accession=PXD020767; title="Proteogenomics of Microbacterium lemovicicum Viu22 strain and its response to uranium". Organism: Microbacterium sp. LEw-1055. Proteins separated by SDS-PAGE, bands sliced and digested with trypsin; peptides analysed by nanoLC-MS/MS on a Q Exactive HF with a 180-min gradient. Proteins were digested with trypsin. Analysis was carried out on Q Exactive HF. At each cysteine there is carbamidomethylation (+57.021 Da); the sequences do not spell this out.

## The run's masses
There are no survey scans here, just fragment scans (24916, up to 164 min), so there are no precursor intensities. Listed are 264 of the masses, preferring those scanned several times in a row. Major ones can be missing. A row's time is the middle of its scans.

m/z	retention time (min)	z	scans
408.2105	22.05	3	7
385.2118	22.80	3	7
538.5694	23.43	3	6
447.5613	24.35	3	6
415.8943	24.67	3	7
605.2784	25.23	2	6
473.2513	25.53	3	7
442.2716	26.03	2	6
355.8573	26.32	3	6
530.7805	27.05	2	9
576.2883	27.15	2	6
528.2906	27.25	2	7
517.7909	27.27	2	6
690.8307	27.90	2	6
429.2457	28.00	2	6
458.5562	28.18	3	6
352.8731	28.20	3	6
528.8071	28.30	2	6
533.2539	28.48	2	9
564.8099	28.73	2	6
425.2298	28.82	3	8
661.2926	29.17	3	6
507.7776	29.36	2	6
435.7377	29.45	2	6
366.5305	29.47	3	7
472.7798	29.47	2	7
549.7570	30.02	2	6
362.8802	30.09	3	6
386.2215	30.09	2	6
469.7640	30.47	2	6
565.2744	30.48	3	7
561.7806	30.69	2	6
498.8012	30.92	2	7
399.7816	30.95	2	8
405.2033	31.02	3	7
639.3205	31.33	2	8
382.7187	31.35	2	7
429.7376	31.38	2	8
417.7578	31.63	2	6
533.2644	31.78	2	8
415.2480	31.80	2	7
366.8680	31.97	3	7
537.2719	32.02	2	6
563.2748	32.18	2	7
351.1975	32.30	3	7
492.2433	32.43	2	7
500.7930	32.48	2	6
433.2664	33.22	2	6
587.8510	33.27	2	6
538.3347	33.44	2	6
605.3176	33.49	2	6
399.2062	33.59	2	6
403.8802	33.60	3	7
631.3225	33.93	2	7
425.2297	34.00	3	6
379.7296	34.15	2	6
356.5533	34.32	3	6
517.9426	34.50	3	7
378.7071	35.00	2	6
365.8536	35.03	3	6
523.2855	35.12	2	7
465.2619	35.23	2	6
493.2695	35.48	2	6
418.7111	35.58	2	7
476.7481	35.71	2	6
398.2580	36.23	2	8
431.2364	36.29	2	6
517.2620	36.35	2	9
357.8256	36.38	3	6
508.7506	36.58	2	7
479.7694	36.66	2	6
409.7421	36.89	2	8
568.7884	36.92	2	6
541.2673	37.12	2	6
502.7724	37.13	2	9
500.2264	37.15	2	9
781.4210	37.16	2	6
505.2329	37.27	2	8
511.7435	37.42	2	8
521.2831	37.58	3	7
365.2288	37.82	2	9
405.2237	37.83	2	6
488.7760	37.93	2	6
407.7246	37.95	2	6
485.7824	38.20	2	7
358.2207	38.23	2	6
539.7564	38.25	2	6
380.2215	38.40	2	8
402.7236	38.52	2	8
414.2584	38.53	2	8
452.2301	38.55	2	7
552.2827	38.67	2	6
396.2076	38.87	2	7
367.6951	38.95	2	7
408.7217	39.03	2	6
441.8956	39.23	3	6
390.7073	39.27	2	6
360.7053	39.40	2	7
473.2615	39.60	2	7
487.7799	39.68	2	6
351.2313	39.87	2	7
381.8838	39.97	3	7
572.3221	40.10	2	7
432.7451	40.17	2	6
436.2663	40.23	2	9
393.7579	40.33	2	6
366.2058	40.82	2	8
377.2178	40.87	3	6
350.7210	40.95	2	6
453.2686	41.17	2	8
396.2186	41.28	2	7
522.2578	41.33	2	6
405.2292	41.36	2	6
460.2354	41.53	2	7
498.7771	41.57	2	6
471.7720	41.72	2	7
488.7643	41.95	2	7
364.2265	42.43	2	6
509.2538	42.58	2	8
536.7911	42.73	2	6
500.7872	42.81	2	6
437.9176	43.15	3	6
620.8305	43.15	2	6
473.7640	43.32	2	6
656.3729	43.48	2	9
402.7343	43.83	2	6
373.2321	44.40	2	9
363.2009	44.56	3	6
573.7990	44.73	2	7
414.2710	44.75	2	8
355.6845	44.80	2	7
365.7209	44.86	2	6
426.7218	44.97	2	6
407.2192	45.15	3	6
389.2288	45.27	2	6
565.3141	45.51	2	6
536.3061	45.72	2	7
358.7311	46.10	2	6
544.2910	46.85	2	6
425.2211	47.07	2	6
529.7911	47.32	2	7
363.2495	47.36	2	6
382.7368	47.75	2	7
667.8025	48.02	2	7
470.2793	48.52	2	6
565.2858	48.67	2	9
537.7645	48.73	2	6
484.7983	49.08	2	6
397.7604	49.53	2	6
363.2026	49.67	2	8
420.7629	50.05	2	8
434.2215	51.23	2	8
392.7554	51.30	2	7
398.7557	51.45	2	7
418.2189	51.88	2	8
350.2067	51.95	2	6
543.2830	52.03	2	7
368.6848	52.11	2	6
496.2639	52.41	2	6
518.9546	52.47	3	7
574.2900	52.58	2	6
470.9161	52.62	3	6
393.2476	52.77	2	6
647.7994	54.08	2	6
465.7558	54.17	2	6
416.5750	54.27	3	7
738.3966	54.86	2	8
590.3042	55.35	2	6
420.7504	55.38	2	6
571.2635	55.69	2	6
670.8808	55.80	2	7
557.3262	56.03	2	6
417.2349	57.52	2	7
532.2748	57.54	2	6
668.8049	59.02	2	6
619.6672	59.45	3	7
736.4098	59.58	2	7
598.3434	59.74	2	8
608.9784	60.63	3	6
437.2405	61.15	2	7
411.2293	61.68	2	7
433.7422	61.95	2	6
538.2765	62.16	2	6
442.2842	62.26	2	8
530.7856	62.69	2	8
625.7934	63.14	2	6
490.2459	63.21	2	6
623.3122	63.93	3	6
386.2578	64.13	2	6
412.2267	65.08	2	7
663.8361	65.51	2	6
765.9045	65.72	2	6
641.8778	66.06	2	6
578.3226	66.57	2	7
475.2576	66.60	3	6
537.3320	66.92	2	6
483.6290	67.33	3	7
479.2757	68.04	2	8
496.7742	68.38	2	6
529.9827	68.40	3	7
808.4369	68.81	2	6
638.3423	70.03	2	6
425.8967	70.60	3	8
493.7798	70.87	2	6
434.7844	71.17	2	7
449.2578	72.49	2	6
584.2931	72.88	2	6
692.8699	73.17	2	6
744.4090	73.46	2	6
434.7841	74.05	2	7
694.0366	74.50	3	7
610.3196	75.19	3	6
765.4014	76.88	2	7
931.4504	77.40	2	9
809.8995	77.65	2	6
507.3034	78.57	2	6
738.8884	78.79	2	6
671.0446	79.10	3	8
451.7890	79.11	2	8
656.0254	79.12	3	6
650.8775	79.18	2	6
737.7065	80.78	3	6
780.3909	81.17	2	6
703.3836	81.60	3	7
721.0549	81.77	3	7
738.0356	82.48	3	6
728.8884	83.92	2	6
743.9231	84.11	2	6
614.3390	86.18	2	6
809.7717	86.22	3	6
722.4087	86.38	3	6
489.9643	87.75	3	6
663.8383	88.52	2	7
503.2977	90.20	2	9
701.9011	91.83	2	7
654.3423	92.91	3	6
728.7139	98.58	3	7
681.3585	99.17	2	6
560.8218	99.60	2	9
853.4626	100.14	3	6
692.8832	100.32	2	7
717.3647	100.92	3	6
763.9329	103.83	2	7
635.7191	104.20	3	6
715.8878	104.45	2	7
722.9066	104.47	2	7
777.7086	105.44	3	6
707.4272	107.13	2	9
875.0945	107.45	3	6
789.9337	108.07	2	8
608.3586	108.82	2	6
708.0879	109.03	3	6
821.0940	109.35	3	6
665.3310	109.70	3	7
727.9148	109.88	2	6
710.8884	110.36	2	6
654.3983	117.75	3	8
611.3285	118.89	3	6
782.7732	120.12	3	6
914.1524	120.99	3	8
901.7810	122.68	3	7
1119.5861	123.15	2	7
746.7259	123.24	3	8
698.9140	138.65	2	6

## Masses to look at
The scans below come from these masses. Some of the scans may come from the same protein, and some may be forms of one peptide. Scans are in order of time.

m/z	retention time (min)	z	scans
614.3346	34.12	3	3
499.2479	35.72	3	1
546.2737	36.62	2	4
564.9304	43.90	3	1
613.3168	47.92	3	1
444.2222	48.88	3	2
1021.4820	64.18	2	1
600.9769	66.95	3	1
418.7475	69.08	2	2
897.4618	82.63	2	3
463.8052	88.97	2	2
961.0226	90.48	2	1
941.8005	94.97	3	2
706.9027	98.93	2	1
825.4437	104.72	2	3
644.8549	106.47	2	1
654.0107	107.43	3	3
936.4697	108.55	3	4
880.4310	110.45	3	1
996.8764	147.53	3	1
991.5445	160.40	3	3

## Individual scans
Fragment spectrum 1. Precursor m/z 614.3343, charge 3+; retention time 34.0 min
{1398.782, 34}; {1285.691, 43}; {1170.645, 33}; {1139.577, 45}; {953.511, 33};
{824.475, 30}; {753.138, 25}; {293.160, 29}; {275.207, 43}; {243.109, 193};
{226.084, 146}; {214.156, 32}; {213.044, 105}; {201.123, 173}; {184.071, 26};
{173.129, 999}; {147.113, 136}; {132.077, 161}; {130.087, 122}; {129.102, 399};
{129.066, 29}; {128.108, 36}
Sequence: SLNQIDAENNRPTLKK
How sure: strong, 90%
Fragment matches: y1-H2O 129.102 | y1-NH3 130.087 | y1 147.113 | a2 173.129 | b2 201.123 | int(NQ) 243.109 | y2 275.207 | y10 1170.645 | y11 1285.691 | y12 1398.782

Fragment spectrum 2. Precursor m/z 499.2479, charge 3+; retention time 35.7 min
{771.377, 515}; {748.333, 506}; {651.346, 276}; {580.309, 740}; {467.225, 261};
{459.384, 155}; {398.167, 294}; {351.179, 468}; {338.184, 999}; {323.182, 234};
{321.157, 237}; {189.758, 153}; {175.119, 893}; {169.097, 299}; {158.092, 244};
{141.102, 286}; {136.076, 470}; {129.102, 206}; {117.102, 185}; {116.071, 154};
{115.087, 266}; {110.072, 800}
Sequence: AAAHPGGADPALEYR
How sure: very strong, 99%
Fragment matches: Imm-H 110.072 | a2 115.087 | Imm-Y 136.076 | int(PA-CO) 141.102 | y1-NH3 158.092 | int(PA) 169.097 | y1 175.119 | y2-NH3 321.157 | a4 323.182 | y2 338.184 | b4 351.179 | int(PGGAD) 398.167 | y3 467.225 | y4 580.309 | y5 651.346 | b9 748.333

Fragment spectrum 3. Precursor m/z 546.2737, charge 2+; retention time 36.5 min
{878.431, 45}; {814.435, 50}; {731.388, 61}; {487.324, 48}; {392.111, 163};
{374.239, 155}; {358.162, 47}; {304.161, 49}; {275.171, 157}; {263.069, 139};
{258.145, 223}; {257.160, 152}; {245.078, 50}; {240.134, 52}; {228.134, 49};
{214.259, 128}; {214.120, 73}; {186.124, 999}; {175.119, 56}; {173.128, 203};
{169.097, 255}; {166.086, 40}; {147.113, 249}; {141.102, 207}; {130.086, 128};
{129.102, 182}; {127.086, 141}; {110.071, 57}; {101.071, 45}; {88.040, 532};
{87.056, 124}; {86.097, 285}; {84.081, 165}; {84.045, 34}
Sequence: NVM[Oxidation]DEIVQK
How sure: very strong, 99%
Fragment matches: Imm-E-H2O 84.045 | Imm-K-NH3 84.081 | Imm-L/I 86.097 | a1 87.056 | Imm-D 88.040 | Imm-Q 101.071 | y1-H2O 129.102 | y1-NH3 130.086 | y1 147.113 | a2 186.124 | b2 214.120 | int(VQ) 228.134 | int(DE) 245.078 | y2-H2O 257.160 | y2-NH3 258.145 | int(M[Oxidation]D) 263.069 | y2 275.171 | int(DEI) 358.162 | y3 374.239 | int(M[Oxidation]DE) 392.111 | y4 487.324 | y6 731.388 | y7-CH4SO 814.435 | y7 878.431

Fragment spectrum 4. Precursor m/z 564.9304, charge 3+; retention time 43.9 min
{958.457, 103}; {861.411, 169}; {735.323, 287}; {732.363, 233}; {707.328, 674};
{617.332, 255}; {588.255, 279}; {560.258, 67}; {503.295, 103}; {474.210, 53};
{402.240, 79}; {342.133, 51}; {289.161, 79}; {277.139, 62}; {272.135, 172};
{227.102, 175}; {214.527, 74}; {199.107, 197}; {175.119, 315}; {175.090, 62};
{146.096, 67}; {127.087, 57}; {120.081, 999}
Sequence: AMRDNFPEDNTINR
How sure: very strong, 99%
Fragment matches: Imm-F 120.081 | a2 175.090 | y1 175.119 | int(PE-CO) 199.107 | int(PE) 227.102 | y2-NH3 272.135 | y2 289.161 | b4 474.210 | y4 503.295 | a5 560.258 | b5 588.255 | y5 617.332 | a6 707.328 | y6 732.363 | b6 735.323 | y7 861.411 | y8 958.457

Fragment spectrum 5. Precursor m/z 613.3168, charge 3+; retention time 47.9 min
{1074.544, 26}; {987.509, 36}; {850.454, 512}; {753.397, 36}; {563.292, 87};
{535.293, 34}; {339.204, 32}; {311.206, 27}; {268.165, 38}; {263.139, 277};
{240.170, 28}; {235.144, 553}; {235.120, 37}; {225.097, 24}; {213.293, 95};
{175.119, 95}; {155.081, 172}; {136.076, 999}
Sequence: VYYPGLASHPGHELAAR
How sure: strong, 90%
Fragment matches: Imm-Y 136.076 | int(PG) 155.081 | y1 175.119 | int(SH) 225.097 | int(HP) 235.120 | a2 235.144 | b2 263.139 | int(PGL) 268.165 | int(PGLA) 339.204 | int(PGLASH) 563.292 | y7 753.397 | y8 850.454 | y9 987.509 | y10 1074.544

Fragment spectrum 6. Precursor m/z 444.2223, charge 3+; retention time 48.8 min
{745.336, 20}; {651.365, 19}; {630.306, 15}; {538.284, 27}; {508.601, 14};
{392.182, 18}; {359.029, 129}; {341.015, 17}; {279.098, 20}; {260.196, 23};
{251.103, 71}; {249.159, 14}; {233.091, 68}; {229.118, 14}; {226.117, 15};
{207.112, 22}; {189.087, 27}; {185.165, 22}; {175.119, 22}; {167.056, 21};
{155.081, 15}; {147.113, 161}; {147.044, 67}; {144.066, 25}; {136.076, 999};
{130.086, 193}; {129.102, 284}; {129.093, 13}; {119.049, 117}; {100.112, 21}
Sequence: YDTGDKLDYIK
How sure: very strong, 99%
Fragment matches: y1-H2O 129.102 | y1-NH3 130.086 | Imm-Y 136.076 | y1 147.113 | int(LD) 229.118 | a2 251.103 | y2 260.196 | b2 279.098 | int(LDY) 392.182 | y4 538.284 | y5 651.365

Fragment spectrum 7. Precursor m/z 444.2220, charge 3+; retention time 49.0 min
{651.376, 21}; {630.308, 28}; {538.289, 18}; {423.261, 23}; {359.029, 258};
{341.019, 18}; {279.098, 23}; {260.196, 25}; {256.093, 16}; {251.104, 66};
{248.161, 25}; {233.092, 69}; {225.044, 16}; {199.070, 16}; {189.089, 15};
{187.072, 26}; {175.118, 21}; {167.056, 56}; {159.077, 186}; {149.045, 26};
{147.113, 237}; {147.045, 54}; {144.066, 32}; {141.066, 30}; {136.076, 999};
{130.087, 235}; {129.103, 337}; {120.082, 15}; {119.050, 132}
Same precursor as scan 6 and at about the same time. Recurring here: scan 6's b2, y1, y2, y4 and y5.
Sequence: YDTGDKLDYIK
How sure: very strong, 99%
Fragment matches: y1-H2O 129.103 | y1-NH3 130.087 | Imm-Y 136.076 | int(TG-H2O) 141.066 | y1 147.113 | int(TG) 159.077 | a2 251.104 | y2 260.196 | b2 279.098 | y3 423.261 | y4 538.289 | y5 651.376

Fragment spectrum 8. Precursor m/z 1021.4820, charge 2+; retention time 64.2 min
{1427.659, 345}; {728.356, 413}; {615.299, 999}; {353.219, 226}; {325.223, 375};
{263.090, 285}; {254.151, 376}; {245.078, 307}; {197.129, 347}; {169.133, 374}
Sequence: KAEQDGVPDTESAVPVGVED
How sure: weak, 60%
Other candidates: other (weak, 40%)
Fragment matches: int(VP-CO) 169.133 | int(VP) 197.129 | y2-H2O 245.078 | int(GVP) 254.151 | y2 263.090 | int(VPVG) 353.219 | y6 615.299 | b7 728.356 | b14 1427.659

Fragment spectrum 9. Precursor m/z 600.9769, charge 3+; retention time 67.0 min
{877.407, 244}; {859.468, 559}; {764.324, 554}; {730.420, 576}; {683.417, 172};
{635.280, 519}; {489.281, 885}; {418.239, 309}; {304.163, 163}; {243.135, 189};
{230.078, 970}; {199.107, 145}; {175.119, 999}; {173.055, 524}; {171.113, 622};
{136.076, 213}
Sequence: TPPKTQSALLEAMEER
How sure: strong, 90%
Fragment matches: a2 171.113 | y1 175.119 | b2 199.107 | int(LE) 243.135 | y2 304.163 | y5 635.280 | y6 764.324 | y7 877.407

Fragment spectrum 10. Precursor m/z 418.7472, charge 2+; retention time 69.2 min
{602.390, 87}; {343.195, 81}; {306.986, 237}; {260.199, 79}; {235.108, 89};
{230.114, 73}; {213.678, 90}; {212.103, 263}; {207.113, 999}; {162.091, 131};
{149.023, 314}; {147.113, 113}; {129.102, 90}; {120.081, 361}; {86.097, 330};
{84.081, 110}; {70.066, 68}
Sequence: SFASALLK
How sure: strong, 90%
Fragment matches: Imm-K-NH3 84.081 | Imm-L/I 86.097 | Imm-F 120.081 | y1-H2O 129.102 | y1 147.113 | a2 207.113 | int(ASA-H2O) 212.103 | int(ASA) 230.114 | b2 235.108 | y2 260.199 | int(ASAL) 343.195 | y6 602.390

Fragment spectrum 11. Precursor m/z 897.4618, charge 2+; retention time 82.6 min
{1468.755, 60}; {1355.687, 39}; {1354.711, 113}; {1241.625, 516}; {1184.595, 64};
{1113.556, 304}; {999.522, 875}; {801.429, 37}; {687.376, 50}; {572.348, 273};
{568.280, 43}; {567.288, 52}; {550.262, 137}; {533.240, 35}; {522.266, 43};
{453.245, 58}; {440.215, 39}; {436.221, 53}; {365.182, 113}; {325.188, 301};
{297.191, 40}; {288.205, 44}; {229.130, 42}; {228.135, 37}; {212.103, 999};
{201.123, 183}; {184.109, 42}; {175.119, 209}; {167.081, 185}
Sequence: DIPNLGANPTNDGNLIR
How sure: very strong, 99%
Fragment matches: y1 175.119 | int(PN-CO) 184.109 | a2 201.123 | int(PN) 212.103 | int(NL) 228.135 | y2 288.205 | int(IPN) 325.188 | b4 440.215 | int(PNLGA) 453.245 | int(PNLGAN) 567.288 | y5 572.348 | y6 687.376 | y7 801.429 | y9 999.522 | y10 1113.556 | y11 1184.595 | y12 1241.625 | y13 1354.711 | y14 1468.755

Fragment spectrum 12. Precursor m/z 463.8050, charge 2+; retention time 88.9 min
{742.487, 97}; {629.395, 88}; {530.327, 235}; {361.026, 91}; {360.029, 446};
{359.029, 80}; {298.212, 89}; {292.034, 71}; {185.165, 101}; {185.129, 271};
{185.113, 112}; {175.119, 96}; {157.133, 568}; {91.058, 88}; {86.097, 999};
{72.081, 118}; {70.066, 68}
Sequence: ALLVLLER
How sure: very strong, 98%
Fragment matches: Imm-V 72.081 | Imm-L/I 86.097 | a2 157.133 | y1 175.119 | b2 185.129 | b3 298.212 | y4 530.327 | y5 629.395 | y6 742.487

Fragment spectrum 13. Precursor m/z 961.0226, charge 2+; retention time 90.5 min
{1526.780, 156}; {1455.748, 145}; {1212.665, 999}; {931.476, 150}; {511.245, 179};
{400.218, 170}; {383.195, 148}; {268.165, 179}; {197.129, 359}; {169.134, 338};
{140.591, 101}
Sequence: VVPVADQPLATAAIEEAAR
How sure: weak, 60%
Other candidates: other (weak, 40%)
Fragment matches: int(VP-CO) 169.134 | int(VP) 197.129 | int(PVA) 268.165 | int(PVAD) 383.195 | y9 931.476 | y12 1212.665 | y14 1455.748 | y15 1526.780

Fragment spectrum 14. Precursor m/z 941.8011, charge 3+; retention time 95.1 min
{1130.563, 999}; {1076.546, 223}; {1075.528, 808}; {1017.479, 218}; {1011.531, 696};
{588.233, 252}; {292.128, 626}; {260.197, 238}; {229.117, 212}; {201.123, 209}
Sequence: KSTLEVEDDIYQVEVPM[Oxidation]EDVVEIK
How sure: weak, 60%
Other candidates: other (weak, 40%)
Fragment matches: int(EV-CO) 201.123 | int(EV) 229.117 | y2 260.197 | int(YQ) 292.128 | int(PM[Oxidation]EDV) 588.233 | y9-CH4SO 1011.531 | b9 1017.479 | y9 1075.528 | b10 1130.563

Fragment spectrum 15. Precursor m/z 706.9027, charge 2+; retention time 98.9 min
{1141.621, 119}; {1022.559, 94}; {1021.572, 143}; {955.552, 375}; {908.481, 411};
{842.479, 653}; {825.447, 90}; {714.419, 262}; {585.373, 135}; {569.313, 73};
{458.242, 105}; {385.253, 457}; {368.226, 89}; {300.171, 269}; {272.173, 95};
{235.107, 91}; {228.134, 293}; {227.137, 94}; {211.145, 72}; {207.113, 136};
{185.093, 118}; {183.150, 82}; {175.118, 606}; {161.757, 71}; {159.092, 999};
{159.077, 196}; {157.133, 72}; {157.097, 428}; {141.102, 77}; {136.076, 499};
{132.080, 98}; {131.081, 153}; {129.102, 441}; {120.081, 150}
Sequence: SALWLQESIPLR
How sure: strong, 90%
Fragment matches: a2 131.081 | b2 159.077 | Imm-W 159.092 | y1 175.118 | int(IP-CO) 183.150 | int(IP) 211.145 | int(LW) 300.171 | y3-NH3 368.226 | y3 385.253 | b4 458.242 | y5 585.373 | y6 714.419 | y7-NH3 825.447 | y7 842.479 | y8 955.552 | y9 1141.621

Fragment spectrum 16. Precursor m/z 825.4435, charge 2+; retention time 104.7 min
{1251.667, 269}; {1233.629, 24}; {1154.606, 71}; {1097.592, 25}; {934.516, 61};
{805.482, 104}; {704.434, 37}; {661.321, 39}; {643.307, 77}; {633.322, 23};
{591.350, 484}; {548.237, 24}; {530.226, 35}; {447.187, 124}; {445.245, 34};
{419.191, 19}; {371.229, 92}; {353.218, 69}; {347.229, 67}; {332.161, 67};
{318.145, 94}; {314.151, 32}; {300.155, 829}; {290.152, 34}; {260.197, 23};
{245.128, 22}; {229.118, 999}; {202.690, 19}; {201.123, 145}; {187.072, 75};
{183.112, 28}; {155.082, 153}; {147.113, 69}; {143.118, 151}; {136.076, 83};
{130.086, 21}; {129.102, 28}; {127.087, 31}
Sequence: IDAVPGYETLPFSLK
How sure: very strong, 99%
Fragment matches: int(PG-CO) 127.087 | y1-H2O 129.102 | y1-NH3 130.086 | Imm-Y 136.076 | y1 147.113 | int(PG) 155.082 | int(DA) 187.072 | a2 201.123 | b2 229.118 | int(PF) 245.128 | y2 260.197 | b3 300.155 | int(PFS-H2O) 314.151 | int(PGY) 318.145 | int(PFS) 332.161 | y3 347.229 | int(LPFS) 445.245 | int(PGYE) 447.187 | int(PGYET) 548.237 | y5 591.350 | int(PGYETL) 661.321 | y6 704.434 | y7 805.482 | y9 1097.592 | y10 1154.606 | y11 1251.667

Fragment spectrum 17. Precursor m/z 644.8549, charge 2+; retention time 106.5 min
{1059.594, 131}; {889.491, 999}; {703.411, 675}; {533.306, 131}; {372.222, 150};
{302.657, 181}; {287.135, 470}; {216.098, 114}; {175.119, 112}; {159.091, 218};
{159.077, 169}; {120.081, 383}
Sequence: ASAGIWGLLTSGR
How sure: very strong, 99%
Fragment matches: b2 159.077 | Imm-W 159.091 | y1 175.119 | int(SAG) 216.098 | b4 287.135 | y5 533.306 | y7 703.411 | y8 889.491 | y10 1059.594

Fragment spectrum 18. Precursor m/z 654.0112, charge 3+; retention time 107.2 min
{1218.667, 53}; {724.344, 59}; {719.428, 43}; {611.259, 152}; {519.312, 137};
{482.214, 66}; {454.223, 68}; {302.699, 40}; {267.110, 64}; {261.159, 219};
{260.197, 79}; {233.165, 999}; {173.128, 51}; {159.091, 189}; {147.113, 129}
Sequence: FIASWHELQETVSTALK
How sure: strong, 90%
Fragment matches: y1 147.113 | Imm-W 159.091 | a2 233.165 | y2 260.197 | b2 261.159 | int(HE) 267.110 | int(ASWH) 482.214 | y5 519.312 | y7 719.428 | y11 1218.667

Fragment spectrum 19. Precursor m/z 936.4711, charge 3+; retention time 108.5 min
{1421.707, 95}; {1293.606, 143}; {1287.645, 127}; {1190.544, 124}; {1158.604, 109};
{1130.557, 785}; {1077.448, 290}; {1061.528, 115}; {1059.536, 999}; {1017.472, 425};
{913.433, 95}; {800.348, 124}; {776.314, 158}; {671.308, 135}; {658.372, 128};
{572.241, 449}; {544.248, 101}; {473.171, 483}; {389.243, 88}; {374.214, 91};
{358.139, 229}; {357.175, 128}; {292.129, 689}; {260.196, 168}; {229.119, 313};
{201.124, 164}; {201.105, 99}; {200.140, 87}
Sequence: KSTLEVEDDIYQVEVPMEDVVEIK
How sure: strong, 90%
Fragment matches: int(EV-CO) 201.124 | int(EV) 229.119 | y2 260.196 | int(YQ) 292.129 | int(QVE) 357.175 | y3 389.243 | int(PMED) 473.171 | b6 658.372 | int(PMEDVV) 671.308 | b9 1017.472 | y9 1059.536 | b10 1130.557 | y10 1158.604 | y11 1287.645 | b11 1293.606

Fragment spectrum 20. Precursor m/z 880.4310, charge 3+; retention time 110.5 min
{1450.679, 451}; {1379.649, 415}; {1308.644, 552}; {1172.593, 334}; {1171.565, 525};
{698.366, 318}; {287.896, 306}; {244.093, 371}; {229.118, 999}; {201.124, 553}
Sequence: IDAGYGDLEAALAAHGSLTDGFVGYR
How sure: weak, 60%
Other candidates: other (weak, 40%)
Fragment matches: a2 201.124 | b2 229.118 | int(DAG) 244.093 | y6 698.366 | y11 1171.565 | y12 1308.644 | y13 1379.649 | y14 1450.679

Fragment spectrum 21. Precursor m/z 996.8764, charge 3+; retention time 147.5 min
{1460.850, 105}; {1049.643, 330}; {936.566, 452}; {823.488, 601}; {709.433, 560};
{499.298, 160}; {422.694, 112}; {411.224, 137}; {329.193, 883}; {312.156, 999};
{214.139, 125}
Sequence: ILPIEDM[Oxidation]PFLADGTPVDVILNPLGIPGR
How sure: weak, 60%
Other candidates: other (weak, 40%)
Fragment matches: int(PVD) 312.156 | y3 329.193 | int(PVDV) 411.224 | y5 499.298 | y7 709.433 | y8 823.488 | y9 936.566 | y10 1049.643

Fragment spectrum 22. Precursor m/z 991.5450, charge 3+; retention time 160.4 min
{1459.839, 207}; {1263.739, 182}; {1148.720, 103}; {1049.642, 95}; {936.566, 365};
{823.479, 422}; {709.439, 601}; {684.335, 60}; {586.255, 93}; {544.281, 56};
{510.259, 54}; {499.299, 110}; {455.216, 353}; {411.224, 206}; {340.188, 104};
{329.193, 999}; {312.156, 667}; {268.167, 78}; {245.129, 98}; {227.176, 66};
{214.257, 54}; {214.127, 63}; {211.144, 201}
Sequence: ILPIEDMPFLADGTPVDVILNPLGIPGR
How sure: strong, 90%
Fragment matches: int(LP) 211.144 | b2 227.176 | int(PF) 245.129 | int(PLG) 268.167 | int(PVD) 312.156 | y3 329.193 | int(PIE) 340.188 | int(PVDV) 411.224 | int(PIED) 455.216 | y5 499.299 | int(PFLAD) 544.281 | int(PIEDM) 586.255 | y7 709.439 | y8 823.479 | y9 936.566 | y10 1049.642 | y11 1148.720 | y12 1263.739 | y14 1459.839

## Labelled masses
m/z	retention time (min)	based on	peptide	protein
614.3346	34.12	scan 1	SLNQIDAENNRPTLKK	-
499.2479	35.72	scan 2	AAAHPGGADPALEYR	-
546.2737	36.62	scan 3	NVM[Oxidation]DEIVQK	-
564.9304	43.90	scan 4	AMRDNFPEDNTINR	-
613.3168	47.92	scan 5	VYYPGLASHPGHELAAR	-
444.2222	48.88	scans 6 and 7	YDTGDKLDYIK	-
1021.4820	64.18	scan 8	KAEQDGVPDTESAVPVGVED (uncertain)	-
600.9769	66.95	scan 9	TPPKTQSALLEAMEER	-
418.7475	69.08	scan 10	SFASALLK	-
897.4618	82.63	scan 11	DIPNLGANPTNDGNLIR	-
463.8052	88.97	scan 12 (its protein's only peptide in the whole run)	ALLVLLER	L-threonine dehydratase catabolic TdcB (A0A2T7WA78) (rests on one peptide)
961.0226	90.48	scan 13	VVPVADQPLATAAIEEAAR (uncertain)	-
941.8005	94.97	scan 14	KSTLEVEDDIYQVEVPM[Oxidation]EDVVEIK (uncertain)	nusG, if the peptide is right
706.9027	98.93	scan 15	SALWLQESIPLR	-
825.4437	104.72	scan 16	IDAVPGYETLPFSLK	-
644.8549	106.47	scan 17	ASAGIWGLLTSGR	-
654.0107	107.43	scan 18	FIASWHELQETVSTALK	-
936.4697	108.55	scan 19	KSTLEVEDDIYQVEVPMEDVVEIK	nusG
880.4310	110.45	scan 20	IDAGYGDLEAALAAHGSLTDGFVGYR (uncertain)	-
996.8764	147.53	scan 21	ILPIEDM[Oxidation]PFLADGTPVDVILNPLGIPGR (uncertain)	-
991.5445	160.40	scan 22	ILPIEDMPFLADGTPVDVILNPLGIPGR	-